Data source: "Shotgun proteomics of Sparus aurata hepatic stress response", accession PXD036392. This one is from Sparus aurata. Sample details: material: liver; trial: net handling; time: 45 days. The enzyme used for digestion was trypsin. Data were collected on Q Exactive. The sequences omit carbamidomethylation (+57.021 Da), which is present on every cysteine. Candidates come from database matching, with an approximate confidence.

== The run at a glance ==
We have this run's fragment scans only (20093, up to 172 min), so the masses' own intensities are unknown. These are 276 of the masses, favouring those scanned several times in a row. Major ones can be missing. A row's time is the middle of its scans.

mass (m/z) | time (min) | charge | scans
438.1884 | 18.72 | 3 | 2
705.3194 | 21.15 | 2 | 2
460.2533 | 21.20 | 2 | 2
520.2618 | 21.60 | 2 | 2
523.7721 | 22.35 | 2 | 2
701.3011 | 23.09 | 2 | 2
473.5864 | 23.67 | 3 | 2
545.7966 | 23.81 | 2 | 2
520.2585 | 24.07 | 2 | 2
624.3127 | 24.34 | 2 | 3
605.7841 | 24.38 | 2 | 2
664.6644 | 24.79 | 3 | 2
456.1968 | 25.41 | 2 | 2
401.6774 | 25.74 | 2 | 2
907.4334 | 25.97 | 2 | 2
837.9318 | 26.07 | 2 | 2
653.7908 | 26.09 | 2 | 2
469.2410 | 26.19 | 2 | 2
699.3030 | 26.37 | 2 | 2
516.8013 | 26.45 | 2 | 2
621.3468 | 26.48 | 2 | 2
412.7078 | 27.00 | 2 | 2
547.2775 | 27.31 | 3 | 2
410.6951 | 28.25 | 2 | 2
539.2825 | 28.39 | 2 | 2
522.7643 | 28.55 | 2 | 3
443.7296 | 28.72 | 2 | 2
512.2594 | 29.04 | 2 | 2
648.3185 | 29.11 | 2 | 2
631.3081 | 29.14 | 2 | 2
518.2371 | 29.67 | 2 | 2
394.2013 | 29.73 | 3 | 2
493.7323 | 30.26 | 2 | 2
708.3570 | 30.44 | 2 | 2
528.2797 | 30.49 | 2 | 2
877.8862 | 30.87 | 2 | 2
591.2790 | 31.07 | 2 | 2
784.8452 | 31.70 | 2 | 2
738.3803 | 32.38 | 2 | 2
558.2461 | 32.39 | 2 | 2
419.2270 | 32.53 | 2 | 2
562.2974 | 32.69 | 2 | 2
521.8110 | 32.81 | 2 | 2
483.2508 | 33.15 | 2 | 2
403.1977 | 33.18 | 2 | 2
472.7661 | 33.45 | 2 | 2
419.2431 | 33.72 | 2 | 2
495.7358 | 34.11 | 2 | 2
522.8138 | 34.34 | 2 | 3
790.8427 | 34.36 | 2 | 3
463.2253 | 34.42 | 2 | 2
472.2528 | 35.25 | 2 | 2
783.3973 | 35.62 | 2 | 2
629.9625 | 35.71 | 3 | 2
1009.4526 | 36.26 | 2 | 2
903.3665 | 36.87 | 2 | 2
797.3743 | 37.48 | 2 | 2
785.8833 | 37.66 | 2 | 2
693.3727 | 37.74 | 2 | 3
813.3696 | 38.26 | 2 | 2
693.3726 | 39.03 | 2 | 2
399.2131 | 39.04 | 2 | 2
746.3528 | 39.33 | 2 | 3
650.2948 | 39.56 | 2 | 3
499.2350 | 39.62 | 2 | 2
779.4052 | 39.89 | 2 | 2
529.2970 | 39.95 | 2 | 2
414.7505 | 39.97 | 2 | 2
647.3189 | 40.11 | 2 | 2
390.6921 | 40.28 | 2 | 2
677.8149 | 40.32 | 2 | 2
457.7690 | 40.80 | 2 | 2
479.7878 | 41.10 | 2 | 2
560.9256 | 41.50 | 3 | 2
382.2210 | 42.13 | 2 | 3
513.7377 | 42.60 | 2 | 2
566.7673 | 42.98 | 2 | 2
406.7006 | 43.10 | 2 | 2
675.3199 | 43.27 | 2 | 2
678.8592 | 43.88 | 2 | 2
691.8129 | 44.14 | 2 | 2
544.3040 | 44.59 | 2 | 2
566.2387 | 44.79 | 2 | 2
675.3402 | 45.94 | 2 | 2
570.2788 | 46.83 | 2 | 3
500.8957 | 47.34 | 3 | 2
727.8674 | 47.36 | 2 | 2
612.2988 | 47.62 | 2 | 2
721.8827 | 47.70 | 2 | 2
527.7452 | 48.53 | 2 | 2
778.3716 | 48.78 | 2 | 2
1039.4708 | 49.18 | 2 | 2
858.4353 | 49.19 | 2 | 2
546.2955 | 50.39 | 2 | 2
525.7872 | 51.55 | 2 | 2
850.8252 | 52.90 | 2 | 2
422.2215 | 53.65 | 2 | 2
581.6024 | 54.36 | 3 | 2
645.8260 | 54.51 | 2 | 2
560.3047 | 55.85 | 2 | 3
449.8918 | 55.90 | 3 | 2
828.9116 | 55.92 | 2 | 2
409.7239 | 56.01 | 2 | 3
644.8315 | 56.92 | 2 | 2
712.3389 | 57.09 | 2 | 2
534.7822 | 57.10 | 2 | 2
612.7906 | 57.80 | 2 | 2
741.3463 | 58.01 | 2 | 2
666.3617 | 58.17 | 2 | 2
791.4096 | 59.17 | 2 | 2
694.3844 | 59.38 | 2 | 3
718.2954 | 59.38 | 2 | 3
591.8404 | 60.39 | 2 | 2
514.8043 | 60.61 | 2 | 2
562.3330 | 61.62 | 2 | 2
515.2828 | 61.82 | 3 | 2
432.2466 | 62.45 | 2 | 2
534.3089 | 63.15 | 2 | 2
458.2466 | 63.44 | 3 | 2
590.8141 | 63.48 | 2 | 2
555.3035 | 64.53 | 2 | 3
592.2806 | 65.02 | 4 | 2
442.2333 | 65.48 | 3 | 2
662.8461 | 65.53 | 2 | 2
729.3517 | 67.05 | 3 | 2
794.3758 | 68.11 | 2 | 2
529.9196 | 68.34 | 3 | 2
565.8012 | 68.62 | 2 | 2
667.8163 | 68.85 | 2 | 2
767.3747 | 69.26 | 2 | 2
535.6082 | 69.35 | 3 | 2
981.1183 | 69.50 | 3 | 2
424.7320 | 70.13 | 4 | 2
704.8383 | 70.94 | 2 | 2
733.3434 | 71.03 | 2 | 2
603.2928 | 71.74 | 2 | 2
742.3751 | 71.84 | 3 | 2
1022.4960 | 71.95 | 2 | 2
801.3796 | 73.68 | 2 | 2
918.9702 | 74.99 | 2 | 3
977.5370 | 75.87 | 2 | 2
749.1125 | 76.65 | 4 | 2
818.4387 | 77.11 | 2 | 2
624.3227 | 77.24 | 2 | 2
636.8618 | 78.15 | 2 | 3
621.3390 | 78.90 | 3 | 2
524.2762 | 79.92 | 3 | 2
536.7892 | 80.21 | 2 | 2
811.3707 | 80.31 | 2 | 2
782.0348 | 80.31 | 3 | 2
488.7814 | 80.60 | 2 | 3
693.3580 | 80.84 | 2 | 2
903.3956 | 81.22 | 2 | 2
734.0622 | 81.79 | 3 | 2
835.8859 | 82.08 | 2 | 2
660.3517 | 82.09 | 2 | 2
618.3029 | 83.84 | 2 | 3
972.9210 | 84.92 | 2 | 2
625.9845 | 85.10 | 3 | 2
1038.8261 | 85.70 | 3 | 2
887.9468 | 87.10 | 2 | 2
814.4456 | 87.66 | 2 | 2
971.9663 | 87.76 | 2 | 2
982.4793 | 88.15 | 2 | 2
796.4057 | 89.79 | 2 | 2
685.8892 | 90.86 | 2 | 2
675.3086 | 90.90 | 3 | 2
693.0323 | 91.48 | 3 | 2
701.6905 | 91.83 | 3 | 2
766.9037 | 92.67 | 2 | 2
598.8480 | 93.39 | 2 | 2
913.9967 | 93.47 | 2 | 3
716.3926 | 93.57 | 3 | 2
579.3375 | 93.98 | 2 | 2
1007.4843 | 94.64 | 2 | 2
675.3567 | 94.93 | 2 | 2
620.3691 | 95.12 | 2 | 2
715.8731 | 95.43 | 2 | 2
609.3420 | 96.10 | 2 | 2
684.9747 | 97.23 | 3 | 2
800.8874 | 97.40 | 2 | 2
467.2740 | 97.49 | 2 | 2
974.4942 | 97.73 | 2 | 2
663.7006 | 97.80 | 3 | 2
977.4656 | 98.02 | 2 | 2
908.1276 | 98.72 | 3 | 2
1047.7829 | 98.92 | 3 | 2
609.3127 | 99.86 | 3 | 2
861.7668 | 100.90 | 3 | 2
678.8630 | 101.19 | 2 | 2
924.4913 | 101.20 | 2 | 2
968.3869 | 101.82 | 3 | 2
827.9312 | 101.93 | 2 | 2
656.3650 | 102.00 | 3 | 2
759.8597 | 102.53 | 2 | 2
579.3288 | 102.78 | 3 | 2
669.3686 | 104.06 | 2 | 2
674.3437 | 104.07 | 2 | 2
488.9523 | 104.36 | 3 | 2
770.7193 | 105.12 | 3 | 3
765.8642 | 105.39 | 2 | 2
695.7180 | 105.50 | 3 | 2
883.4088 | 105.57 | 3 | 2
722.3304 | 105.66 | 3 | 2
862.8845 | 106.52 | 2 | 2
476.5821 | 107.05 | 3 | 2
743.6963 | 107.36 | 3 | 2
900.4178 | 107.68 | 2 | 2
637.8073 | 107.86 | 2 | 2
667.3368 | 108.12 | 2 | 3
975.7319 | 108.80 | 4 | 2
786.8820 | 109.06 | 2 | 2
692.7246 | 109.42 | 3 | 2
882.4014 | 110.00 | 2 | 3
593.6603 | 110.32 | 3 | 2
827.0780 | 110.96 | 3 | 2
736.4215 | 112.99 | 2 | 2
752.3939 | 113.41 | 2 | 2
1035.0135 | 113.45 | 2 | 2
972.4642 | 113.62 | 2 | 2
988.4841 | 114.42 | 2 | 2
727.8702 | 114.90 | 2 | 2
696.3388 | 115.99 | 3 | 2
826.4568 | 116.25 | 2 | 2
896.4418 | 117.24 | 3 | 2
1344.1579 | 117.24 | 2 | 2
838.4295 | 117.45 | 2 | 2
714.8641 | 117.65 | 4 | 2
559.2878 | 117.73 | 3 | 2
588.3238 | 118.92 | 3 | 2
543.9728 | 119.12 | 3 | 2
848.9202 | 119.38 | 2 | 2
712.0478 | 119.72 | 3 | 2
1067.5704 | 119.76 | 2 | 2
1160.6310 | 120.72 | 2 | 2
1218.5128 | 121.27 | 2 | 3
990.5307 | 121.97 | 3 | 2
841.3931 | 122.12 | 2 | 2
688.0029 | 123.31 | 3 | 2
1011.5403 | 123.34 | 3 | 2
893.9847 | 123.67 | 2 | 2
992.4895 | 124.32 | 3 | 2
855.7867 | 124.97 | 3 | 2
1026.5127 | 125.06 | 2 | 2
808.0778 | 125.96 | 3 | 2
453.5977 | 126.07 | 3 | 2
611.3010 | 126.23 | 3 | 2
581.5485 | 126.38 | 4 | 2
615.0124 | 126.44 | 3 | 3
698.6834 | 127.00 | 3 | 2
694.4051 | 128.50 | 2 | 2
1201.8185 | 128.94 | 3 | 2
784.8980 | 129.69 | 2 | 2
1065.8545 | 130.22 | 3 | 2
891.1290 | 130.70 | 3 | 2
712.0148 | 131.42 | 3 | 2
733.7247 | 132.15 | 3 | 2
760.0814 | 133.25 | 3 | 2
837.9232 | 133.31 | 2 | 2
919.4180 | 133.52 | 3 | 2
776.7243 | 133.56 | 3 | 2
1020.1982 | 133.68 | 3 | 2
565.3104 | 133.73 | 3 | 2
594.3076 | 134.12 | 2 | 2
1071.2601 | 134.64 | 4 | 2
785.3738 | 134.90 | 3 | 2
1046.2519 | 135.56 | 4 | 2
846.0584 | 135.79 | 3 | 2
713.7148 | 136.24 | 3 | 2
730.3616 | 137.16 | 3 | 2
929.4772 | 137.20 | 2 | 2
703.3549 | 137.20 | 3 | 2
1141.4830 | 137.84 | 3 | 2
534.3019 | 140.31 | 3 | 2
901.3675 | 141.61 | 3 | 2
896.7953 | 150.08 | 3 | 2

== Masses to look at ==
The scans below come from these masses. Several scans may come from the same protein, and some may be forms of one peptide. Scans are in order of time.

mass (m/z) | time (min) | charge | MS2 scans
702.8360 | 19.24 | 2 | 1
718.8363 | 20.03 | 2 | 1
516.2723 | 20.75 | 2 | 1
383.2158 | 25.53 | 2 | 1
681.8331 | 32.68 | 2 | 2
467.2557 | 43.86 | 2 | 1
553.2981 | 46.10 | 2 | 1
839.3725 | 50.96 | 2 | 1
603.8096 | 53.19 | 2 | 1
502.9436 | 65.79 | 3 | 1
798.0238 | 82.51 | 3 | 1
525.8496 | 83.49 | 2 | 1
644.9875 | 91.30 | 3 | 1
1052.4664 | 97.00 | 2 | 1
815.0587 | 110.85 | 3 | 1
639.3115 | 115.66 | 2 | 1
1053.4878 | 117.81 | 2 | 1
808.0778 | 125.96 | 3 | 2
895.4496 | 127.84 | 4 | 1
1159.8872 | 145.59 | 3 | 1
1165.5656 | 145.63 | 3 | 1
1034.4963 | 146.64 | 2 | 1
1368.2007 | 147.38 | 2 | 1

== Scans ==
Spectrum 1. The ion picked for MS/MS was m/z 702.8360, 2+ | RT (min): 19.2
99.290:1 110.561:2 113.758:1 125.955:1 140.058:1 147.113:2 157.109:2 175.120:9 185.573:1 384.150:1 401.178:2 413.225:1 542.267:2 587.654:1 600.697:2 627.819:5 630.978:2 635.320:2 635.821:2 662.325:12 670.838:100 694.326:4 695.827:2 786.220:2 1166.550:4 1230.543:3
Candidate sequences: {"RQQEM(+15.99)NALQDR": "high, 90%"}
From: Ribosome binding protein 1a (RRBP1, A0A671YV38)
Fragment matches: y1 +R (175.120); b3 +RQQ (413.225); b4 +E (542.267); b10 (1230.543); y1-H2O (157.109); y3-NH3 (401.178); b10-CH4SO (1166.550); prec-CH4SO²⁺ (670.838); prec-NH3²⁺ (694.326)

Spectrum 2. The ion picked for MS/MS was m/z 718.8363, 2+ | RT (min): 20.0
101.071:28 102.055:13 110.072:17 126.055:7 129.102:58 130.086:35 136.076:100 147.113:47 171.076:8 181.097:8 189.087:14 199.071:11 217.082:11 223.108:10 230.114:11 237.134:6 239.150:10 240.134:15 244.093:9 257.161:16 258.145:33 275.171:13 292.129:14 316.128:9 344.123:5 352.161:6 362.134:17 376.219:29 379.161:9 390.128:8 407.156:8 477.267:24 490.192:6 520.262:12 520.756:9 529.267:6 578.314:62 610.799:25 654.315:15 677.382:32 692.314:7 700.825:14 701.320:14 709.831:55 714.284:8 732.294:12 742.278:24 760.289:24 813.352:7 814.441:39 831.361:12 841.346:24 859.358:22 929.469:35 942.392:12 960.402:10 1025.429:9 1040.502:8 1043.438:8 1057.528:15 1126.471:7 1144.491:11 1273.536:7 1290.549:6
Candidate sequences: {"ESYQDHVTTTQK": "very high, 99%"}
From: Ribosome binding protein 1a (RRBP1, A0A671YV38)
Fragment matches: y1 +K (147.113); y2 +Q (275.171); y3 +T (376.219); y4 +T (477.267); y5 +T (578.314); y6 +V (677.382); y7 +H (814.441); y8 +D (929.469); y9 +Q (1057.528); y9²⁺ (529.267); y10²⁺ +Y (610.799); y11²⁺ +S (654.315); b2 +ES (217.082); b6 (760.289); b7 +V (859.358); b8 +T (960.402); b11 +TTQ (1290.549); y1-H2O (129.102); y1-NH3 (130.086); y2-H2O (257.161); y2-NH3 (258.145); y9-NH3 (1040.502); y9-H2O²⁺ (520.262); y9-NH3²⁺ (520.756); b2-H2O (199.071); b3-H2O (362.134); b4-H2O (490.192); b6-H2O (742.278); b7-H2O (841.346); b8-H2O (942.392); b9-H2O (1043.438); b10-H2O (1144.491); b11-NH3 (1273.536); a1 (102.055); a2 (189.087); a6 (732.294); a7 (831.361); prec-H2O²⁺ (709.831); TQ internal (230.114); HV internal (237.134); QD internal (244.093); YQ internal (292.129); DHV internal (352.161); SYQ internal (379.161); YQD internal (407.156); imm. Q (101.071); imm. H (110.072); imm. Y (136.076)

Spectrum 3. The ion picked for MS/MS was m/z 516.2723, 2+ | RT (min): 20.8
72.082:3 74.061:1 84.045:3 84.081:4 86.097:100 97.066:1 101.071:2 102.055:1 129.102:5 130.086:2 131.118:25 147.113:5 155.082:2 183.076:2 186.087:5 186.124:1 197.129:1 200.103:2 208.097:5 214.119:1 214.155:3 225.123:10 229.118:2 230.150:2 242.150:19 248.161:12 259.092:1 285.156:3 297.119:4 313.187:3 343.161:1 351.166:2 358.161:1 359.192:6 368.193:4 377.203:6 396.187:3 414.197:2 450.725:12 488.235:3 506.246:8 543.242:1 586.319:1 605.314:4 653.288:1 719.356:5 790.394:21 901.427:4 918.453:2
Candidate sequences: {"IQANVEETK": "very high, 99%"}
From: Apolipoprotein A-I (apoa1, O42175)
Fragment matches: y1 +K (147.113); y2 +T (248.161); y3 +E (377.203); y4 +E (506.246); y5 +V (605.314); y6 +N (719.356); y7 +A (790.394); y8 +Q (918.453); b2 +IQ (242.150); b3 +A (313.187); y1-H2O (129.102); y1-NH3 (130.086); y2-H2O (230.150); y3-H2O (359.192); y4-H2O (488.235); y8-NH3 (901.427); y8-H2O²⁺ (450.725); b2-NH3 (225.123); a2 (214.155); AN internal (186.087); NV-CO internal (186.124); QA internal (200.103); NV internal (214.119); VE internal (229.118); EE internal (259.092); ANV internal (285.156); NVE internal (343.161); VEE internal (358.161); ANVE internal (414.197); imm. V (72.082); imm. T (74.061); imm. E-H2O (84.045); imm. K-NH3 (84.081); imm. L/I (86.097); imm. Q (101.071); imm. E (102.055)

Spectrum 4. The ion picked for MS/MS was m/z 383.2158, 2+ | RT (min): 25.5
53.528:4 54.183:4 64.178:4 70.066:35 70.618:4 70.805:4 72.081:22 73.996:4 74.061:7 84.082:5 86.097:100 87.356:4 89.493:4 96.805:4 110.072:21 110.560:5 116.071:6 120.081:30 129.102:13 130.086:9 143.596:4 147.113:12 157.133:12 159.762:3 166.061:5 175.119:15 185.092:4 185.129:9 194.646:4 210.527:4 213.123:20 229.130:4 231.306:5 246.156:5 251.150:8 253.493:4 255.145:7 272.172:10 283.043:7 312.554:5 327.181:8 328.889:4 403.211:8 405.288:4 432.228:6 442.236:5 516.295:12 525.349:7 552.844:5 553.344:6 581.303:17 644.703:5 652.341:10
Candidate sequences: no confident match

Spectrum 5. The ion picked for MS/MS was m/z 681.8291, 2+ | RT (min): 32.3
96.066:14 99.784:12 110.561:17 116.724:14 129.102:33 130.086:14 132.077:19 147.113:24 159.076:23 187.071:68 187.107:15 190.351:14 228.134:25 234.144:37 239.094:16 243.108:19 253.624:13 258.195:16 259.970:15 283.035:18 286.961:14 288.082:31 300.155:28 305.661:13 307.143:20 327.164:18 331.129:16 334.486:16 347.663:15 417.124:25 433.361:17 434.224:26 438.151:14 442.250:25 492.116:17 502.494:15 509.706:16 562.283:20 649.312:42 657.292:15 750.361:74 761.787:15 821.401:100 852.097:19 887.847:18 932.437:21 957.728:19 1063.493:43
Candidate sequences: {"DALNQATSQAESK": "very high, 99%"}
From: Ribosome binding protein 1a (RRBP1, A0A671YV38)
Fragment matches: y1 +K (147.113); y2 +S (234.144); y4 +AE (434.224); y5 +Q (562.283); y6 +S (649.312); y7 +T (750.361); y8 +A (821.401); y10 +NQ (1063.493); b2 +DA (187.071); b3 +L (300.155); y1-H2O (129.102); y1-NH3 (130.086); y9-NH3 (932.437); a2 (159.076); LN internal (228.134); NQ internal (243.108)

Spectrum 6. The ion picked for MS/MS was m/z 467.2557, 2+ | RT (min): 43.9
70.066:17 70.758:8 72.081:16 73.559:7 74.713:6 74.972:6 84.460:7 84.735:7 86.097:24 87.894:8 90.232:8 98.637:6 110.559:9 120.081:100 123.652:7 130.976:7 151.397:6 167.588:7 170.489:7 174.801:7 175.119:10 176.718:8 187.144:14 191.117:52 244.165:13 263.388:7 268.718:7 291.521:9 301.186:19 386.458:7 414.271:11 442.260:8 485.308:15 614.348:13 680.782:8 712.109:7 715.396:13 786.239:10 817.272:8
Candidate sequences: {"AFTEALGPK": "very high, 99%"}
From: Scinderin like b (scinlb, A0A671XSL8)
Fragment matches: y2 +PK (244.165); y3 +G (301.186); y4 +L (414.271); y5 +A (485.308); y6 +E (614.348); y7 +T (715.396); a2 (191.117); imm. P (70.066); imm. L/I (86.097); imm. F (120.081)

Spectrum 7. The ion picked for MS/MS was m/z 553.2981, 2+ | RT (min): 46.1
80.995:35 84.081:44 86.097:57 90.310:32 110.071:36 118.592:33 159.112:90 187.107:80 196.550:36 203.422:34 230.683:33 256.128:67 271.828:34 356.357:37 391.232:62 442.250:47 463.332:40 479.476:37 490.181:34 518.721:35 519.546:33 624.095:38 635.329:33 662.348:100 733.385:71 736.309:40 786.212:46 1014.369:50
Candidate sequences: {"VSSVAPSSPFK": "high, 90%"}
From: Scinderin like b (scinlb, A0A671XSL8)
Fragment matches: y3 +PFK (391.232); y6 +PSS (662.348); y7 +A (733.385); b2 +VS (187.107); b3-H2O (256.128); a2 (159.112); imm. K-NH3 (84.081)

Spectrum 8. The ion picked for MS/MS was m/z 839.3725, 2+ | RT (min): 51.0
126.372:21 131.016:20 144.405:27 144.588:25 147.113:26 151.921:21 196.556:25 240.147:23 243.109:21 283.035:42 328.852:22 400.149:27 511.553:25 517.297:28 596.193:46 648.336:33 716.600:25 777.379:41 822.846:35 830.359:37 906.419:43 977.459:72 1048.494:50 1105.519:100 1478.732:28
Candidate sequences: {"QSDNQGAAEEMEQLK": "very high, 99%"}
From: Ribosome binding protein 1a (RRBP1, A0A671YV38)
Fragment matches: y1 +K (147.113); y4 +EQL (517.297); y5 +M (648.336); y6 +E (777.379); y7 +E (906.419); y8 +A (977.459); y9 +A (1048.494); y10 +G (1105.519); prec-H2O²⁺ (830.359); NQ internal (243.109)

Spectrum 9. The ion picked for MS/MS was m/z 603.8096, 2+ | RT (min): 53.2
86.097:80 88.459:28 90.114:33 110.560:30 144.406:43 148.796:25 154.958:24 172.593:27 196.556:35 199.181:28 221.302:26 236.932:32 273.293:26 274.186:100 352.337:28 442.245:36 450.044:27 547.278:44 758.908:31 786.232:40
Candidate sequences: {"IPSFSQTGDVR": "low, 60%"}
From: Scavenger receptor class B member 2 (SCARB2, A0A671Y1G8), if the peptide is right
Fragment matches: y2 +VR (274.186); y5 +TGD (547.278); imm. L/I (86.097)

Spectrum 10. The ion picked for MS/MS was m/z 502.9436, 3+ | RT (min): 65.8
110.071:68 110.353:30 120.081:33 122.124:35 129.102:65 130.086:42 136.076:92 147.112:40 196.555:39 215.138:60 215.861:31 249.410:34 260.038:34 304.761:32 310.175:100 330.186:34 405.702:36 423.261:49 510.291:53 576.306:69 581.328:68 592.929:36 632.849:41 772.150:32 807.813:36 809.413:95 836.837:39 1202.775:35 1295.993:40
Candidate sequences: {"ELIREEGVASLYK": "very high, 99%"}
From: Mitochondrial carnitine/acylcarnitine carrier protein (SLC25A20, A0A671YU53)
Fragment matches: y1 +K (147.112); y2 +Y (310.175); y3 +L (423.261); y4 +S (510.291); y5 +A (581.328); y10²⁺ (576.306); y11²⁺ +I (632.849); y1-H2O (129.102); y1-NH3 (130.086); b7-H2O (809.413); b7-NH3²⁺ (405.702); a2 (215.138); imm. Y (136.076)

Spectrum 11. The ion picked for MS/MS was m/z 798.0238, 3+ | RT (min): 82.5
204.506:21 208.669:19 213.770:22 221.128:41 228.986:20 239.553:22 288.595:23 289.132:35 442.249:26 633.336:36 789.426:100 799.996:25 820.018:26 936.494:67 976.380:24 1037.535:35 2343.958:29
Candidate sequences: {"CKPFNECGTCTTFGVCNIVK": "high, 90%"}
From: Cathepsin Z (CTSZ, A0A671YI65)
Fragment matches: y5 (633.336); y7 +GV (789.426); y8 +F (936.494); y9 +T (1037.535); b2 +CK (289.132)

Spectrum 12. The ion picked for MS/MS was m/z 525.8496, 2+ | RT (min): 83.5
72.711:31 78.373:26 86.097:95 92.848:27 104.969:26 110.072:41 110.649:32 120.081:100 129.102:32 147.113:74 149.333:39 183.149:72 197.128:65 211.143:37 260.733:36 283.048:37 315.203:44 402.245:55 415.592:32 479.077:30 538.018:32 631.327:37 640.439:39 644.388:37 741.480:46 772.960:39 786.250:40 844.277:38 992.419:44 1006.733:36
Candidate sequences: {"VPITVIIPAK": "very high, 99%"}
From: Tripeptidyl-peptidase 2 (TPP2, A0A671TKE1)
Fragment matches: y1 +K (147.113); y3 +PA (315.203); y6 +VII (640.439); y7 +T (741.480); b2 +VP (197.128); y1-H2O (129.102); imm. L/I (86.097)

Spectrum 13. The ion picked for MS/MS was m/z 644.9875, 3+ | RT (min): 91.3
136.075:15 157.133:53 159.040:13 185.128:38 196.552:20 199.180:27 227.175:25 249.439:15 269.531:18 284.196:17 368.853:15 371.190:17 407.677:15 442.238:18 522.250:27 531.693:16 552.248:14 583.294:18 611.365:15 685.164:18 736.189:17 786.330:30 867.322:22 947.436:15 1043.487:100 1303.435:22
Candidate sequences: {"ALVSTISSMPFSEAEAHR": "low, 60%"}
From: Ribosome binding protein 1a (RRBP1, A0A671YV38), if the peptide is right
Fragment matches: y5 (583.294); y9 (1043.487); y9²⁺ (522.250); b2 +AL (185.128); b3 +V (284.196); a2 (157.133)

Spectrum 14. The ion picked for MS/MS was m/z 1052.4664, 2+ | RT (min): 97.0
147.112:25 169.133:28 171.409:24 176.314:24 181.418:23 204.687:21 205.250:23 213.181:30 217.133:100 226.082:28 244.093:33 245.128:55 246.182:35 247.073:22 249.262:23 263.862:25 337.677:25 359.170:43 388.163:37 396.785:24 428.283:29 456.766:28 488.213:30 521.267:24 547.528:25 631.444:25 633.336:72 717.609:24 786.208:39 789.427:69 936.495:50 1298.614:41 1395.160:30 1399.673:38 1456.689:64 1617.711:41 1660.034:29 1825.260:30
Relative to scan 11, this peptide measures about 288.13 Da lighter. Shared peaks include that scan's y5, y7 and y8.
Candidate sequences: {"PFNECGTCTTFGVCNIVK": "very high, 99%"}
From: Cathepsin Z (CTSZ, A0A671YI65)
Fragment matches: y1 +K (147.112); y2 +V (246.182); y5 +CNI (633.336); y7 +GV (789.427); y8 +F (936.495); y11 +CTT (1298.614); y12 +T (1399.673); y13 +G (1456.689); b2 +PF (245.128); b3 +N (359.170); b4 +E (488.213); a2 (217.133); NE-H2O internal (226.082); NE internal (244.093); CNI internal (388.163)

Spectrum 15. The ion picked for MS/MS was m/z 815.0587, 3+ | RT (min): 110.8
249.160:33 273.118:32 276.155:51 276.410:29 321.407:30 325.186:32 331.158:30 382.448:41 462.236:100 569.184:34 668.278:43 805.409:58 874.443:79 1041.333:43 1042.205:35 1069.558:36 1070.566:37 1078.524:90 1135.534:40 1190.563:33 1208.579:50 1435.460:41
Candidate sequences: {"YLERPSQFGGTECIETLWEK": "high, 90%"}
From: Complement C8 alpha chain (C8A, A0A671W938)
Fragment matches: y2 +EK (276.155); y3 +W (462.236); y6 +ETL (805.409); b7 (874.443); b9 +FG (1078.524); a2 (249.160)

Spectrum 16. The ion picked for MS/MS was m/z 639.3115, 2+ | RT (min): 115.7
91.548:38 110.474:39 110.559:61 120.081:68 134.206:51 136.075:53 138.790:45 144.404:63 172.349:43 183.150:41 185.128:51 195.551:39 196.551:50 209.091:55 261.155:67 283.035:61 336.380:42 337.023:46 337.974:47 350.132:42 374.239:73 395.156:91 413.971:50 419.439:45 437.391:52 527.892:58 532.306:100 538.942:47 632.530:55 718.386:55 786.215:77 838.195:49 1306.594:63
Candidate sequences: {"EPADFWSALGGK": "high, 90%"}
From: Scinderin like b (scinlb, A0A671XSL8)
Fragment matches: y3 +GGK (261.155); y4 +L (374.239); y6 +SA (532.306); y7 +W (718.386); b2-H2O (209.091); b4-H2O (395.156); imm. F (120.081)

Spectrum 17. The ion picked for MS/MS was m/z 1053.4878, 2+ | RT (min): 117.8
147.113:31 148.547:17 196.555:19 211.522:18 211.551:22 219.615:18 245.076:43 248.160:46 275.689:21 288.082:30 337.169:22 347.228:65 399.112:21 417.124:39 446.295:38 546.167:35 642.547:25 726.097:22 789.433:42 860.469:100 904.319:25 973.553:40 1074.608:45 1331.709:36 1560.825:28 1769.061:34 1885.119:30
Candidate sequences: {"(+42.01)-SGDDETQEQTIADDLVVTK": "very high, 99%"}
From: Proliferation-associated 2G4, b (pa2g4b, A0A671VN43)
Fragment matches: y1 +K (147.113); y2 +T (248.160); y3 +V (347.228); y4 +V (446.295); y7 +DDL (789.433); y8 +A (860.469); y9 +I (973.553); y10 +T (1074.608); y12 +EQ (1331.709); b4 (417.124); b5 +E (546.167); b8 +TQE (904.319); b4-H2O (399.112); DE internal (245.076); GDD internal (288.082)

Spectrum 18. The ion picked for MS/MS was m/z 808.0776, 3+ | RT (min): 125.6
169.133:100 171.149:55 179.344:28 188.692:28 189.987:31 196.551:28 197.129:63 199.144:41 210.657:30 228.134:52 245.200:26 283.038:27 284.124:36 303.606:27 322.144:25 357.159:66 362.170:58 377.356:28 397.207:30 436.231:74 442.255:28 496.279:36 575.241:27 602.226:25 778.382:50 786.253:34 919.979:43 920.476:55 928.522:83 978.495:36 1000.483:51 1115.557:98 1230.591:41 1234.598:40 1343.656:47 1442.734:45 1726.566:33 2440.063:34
Candidate sequences: {"INPVCPADLVIDHSIQVDFNR": "high, 90%"}
From: Cytoplasmic aconitate hydratase (ACO1, A0A671UBD4)
Fragment matches: y3 +FNR (436.231); y6 +QVD (778.382); y8 +SI (978.495); y9 +H (1115.557); y10 +D (1230.591); y11 +I (1343.656); y12 +V (1442.734); y16²⁺ (919.979); b2 +IN (228.134); PAD internal (284.124); PVC internal (357.159); VDF internal (362.170); PADL internal (397.207); PADLV internal (496.279); y16²⁺ iso1 (920.476)

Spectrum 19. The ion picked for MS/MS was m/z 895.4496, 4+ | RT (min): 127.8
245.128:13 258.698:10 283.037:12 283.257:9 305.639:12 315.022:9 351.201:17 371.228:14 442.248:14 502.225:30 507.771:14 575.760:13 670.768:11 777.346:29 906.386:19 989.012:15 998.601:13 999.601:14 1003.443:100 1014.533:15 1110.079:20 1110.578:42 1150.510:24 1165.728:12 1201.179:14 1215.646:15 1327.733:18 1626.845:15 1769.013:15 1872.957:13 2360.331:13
Candidate sequences: {"GIYLRDPAQILSPSDHGVGIEPIFPENTGNSER": "high, 90%"}
From: Tripeptidyl-peptidase 2 (TPP2, A0A671TKE1)
Fragment matches: y7 (777.346); y8 +E (906.386); y9 +P (1003.443); y9²⁺ (502.225); y10 +F (1150.510); y10²⁺ (575.760); b9 (1014.533); b9²⁺ (507.771); b12 +ILS (1327.733); b15 +PSD (1626.845); b19²⁺ (989.012); b21²⁺ +IE (1110.079); FP internal (245.128); b21²⁺ iso1 (1110.578)

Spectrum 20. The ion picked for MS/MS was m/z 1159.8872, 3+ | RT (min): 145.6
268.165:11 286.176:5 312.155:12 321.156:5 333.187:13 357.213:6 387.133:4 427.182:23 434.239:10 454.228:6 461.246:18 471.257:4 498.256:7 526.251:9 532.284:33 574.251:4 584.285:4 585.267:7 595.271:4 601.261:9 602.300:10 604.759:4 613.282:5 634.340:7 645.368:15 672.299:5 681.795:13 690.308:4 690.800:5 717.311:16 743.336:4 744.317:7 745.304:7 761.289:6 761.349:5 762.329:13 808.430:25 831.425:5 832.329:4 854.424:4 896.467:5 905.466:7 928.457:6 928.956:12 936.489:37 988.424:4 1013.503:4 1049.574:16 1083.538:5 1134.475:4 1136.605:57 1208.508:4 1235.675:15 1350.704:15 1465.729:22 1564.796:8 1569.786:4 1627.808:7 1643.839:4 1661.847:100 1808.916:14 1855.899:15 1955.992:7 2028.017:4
Candidate sequences: {"ATIANMCPEYGATAAFFPVDDVSIQYLAQTGR": "very high, 99%"}
From: Cytoplasmic aconitate hydratase (ACO1, A0A671UBD4)
Fragment matches: y3 +TGR (333.187); y4 +Q (461.246); y5 +A (532.284); y6 +L (645.368); y7 +Y (808.430); y8 +Q (936.489); y9 +I (1049.574); y10 +S (1136.605); y11 +V (1235.675); y12 +D (1350.704); y13 +D (1465.729); y14 +V (1564.796); y15 +P (1661.847); y15²⁺ (831.425); y16 +F (1808.916); y17 +F (1955.992); b3 +ATI (286.176); b4 +A (357.213); b5 +N (471.257); b6 +M (602.300); b7 +C (762.329); b9 +PE (988.424); b11 +YG (1208.508); y15-H2O (1643.839); b3-H2O (268.165); b5-NH3 (454.228); b6-H2O (584.285); b6-NH3 (585.267); b7-H2O (744.317); b7-NH3 (745.304); PVD internal (312.155); CPE internal (387.133); PVDD internal (427.182); PVDDV internal (526.251); PVDDVS internal (613.282)

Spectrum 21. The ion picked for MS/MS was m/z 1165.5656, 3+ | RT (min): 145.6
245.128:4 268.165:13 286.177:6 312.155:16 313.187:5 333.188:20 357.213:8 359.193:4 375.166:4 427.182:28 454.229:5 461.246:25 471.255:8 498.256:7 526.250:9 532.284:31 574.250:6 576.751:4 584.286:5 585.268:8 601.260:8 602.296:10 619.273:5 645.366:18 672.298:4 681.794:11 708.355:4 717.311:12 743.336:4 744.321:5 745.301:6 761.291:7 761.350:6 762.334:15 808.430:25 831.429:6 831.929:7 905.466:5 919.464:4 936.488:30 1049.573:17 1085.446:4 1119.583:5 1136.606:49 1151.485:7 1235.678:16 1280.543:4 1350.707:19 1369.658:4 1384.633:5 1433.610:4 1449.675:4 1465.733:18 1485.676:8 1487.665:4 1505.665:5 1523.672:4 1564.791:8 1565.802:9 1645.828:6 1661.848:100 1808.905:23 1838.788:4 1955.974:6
Candidate sequences: {"ATIANMCP(+15.99)EYGATAAFFPVDDVSIQYLAQTGR isolated at M+1": "high, 90%"}
From: Cytoplasmic aconitate hydratase (ACO1, A0A671UBD4)
Fragment matches: y3 +TGR (333.188); y4 +Q (461.246); y5 +A (532.284); y6 +L (645.366); y7 +Y (808.430); y8 +Q (936.488); y9 +I (1049.573); y10 +S (1136.606); y11 +V (1235.678); y12 +D (1350.707); y13 +D (1465.733); y14 +V (1564.791); y15 +P (1661.848); y15²⁺ (831.429); y16 +F (1808.905); y17 +F (1955.974); b3 +ATI (286.177); b4 +A (357.213); b5 +N (471.255); b6 +M (602.296); b7 +C (762.334); y8-NH3 (919.464); y10-NH3 (1119.583); b3-H2O (268.165); b5-NH3 (454.229); b6-H2O (584.286); b6-NH3 (585.268); b7-H2O (744.321); b7-NH3 (745.301); FP internal (245.128); PVD internal (312.155); LAQ internal (313.187); PVDD internal (427.182); PVDDV internal (526.250); y15²⁺ iso1 (831.929); y14 iso1 (1565.802)

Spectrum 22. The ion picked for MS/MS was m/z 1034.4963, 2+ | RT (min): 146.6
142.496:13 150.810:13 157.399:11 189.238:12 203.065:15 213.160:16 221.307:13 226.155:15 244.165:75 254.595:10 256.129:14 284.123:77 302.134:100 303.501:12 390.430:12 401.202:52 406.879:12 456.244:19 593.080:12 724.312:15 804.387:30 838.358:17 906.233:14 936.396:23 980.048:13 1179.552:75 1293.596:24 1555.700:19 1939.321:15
Candidate sequences: {"DSVVLNFNPFMSFNPDPK": "high, 90%"}
From: Carnitine O-palmitoyltransferase 2, mitochondrial (CPT2, A0A671UYL3)
Fragment matches: y2 +PK (244.165); y4 +PD (456.244); y7 +SFN (804.387); y10 +PFM (1179.552); y11 +N (1293.596); b2 +DS (203.065); b3 +V (302.134); b4 +V (401.202); y2-H2O (226.155); b3-H2O (284.123); VL internal (213.160); PFMSFN internal (724.312)

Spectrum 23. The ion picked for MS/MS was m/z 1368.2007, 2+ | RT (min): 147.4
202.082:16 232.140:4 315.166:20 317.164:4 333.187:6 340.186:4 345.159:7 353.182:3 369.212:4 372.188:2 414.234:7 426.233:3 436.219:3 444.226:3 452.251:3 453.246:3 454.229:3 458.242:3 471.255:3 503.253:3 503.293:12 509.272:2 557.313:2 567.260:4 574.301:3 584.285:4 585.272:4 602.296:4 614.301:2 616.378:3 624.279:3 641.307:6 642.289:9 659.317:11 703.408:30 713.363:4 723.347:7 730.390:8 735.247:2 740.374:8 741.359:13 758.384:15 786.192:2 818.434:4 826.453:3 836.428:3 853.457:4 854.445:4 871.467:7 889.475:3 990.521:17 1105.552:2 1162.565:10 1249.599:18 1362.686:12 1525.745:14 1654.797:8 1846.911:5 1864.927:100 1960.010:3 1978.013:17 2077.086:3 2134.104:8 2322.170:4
Candidate sequences: {"SNLVGMGVIPLEYLSGDTADSLGLTGR": "very high, 99%"}
From: Cytoplasmic aconitate hydratase (ACO1, A0A671UBD4)
Fragment matches: y2 +GR (232.140); y3 +T (333.187); y5 +GL (503.293); y6 +L (616.378); y7 +S (703.408); y8 +D (818.434); y9 +A (889.475); y10 +T (990.521); y11 +D (1105.552); y12 +G (1162.565); y13 +S (1249.599); y14 +L (1362.686); y15 +Y (1525.745); y16 +E (1654.797); y18 +PL (1864.927); y19 +I (1978.013); y20 +V (2077.086); y21 +G (2134.104); y23 +GM (2322.170); b2 +SN (202.082); b3 +L (315.166); b4 +V (414.234); b5 +G (471.255); b6 +M (602.296); b7 +G (659.317); b8 +V (758.384); b9 +I (871.467); b18 (1846.911); y19-H2O (1960.010); b5-H2O (453.246); b5-NH3 (454.229); b6-H2O (584.285); b6-NH3 (585.272); b7-H2O (641.307); b7-NH3 (642.289); b8-H2O (740.374); b8-NH3 (741.359); b9-H2O (853.457); b9-NH3 (854.445); a6 (574.301); a8 (730.390); PLE internal (340.186); VGMG internal (345.159); PLEY internal (503.253)

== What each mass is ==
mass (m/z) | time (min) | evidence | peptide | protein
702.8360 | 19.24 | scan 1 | RQQEM(+15.99)NALQDR | RRBP1
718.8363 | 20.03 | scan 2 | ESYQDHVTTTQK | RRBP1
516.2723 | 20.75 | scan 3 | IQANVEETK | apoa1
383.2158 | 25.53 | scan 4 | unlabelled | -
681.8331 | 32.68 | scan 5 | DALNQATSQAESK | RRBP1
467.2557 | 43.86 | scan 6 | AFTEALGPK | scinlb
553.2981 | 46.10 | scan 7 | VSSVAPSSPFK | scinlb
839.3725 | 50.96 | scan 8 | QSDNQGAAEEMEQLK | RRBP1
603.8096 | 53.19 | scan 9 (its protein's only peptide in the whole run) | IPSFSQTGDVR (uncertain) | SCARB2, if the peptide is right (rests on one peptide)
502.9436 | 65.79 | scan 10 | ELIREEGVASLYK | SLC25A20
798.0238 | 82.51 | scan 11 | CKPFNECGTCTTFGVCNIVK | CTSZ
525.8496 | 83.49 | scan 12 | VPITVIIPAK | TPP2
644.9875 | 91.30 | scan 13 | ALVSTISSMPFSEAEAHR (uncertain) | RRBP1, if the peptide is right
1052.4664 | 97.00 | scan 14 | PFNECGTCTTFGVCNIVK | CTSZ
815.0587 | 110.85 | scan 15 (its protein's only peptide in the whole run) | YLERPSQFGGTECIETLWEK | C8A (rests on one peptide)
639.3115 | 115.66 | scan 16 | EPADFWSALGGK | scinlb
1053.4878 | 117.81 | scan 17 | (+42.01)-SGDDETQEQTIADDLVVTK | pa2g4b
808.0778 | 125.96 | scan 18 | INPVCPADLVIDHSIQVDFNR | ACO1
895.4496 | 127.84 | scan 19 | GIYLRDPAQILSPSDHGVGIEPIFPENTGNSER | TPP2
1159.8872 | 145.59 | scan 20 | ATIANMCPEYGATAAFFPVDDVSIQYLAQTGR | ACO1
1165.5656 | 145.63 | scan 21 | ATIANMCP(+15.99)EYGATAAFFPVDDVSIQYLAQTGR isolated at M+1 | ACO1
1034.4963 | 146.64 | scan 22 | DSVVLNFNPFMSFNPDPK | CPT2
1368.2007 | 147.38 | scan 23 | SNLVGMGVIPLEYLSGDTADSLGLTGR | ACO1

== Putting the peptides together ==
- Scans 1, 2, 5 and 8: 4 peptides of Ribosome binding protein 1a (RRBP1, A0A671YV38). These scans cover residues 416-426, 429-440, 472-484 and 905-919 of its 1092 residues. Scan 13 may belong here too.
- Scans 6, 7 and 16: 3 peptides of Scinderin like b (scinlb, A0A671XSL8). These scans cover residues 240-248, 283-293 and 608-619 of its 747 residues.
- Scans 11 and 14: 2 peptides of Cathepsin Z (CTSZ, A0A671YI65). These scans cover residues 175-194 of its 319 residues.
- Scans 12 and 19: 2 peptides of Tripeptidyl-peptidase 2 (TPP2, A0A671TKE1). These scans cover residues 533-565 and 630-639 of its 1335 residues.
- Scans 18, 20, 21 and 23: 3 peptides of Cytoplasmic aconitate hydratase (ACO1, A0A671UBD4). These scans cover residues 127-147, 307-338 and 819-845 of its 903 residues.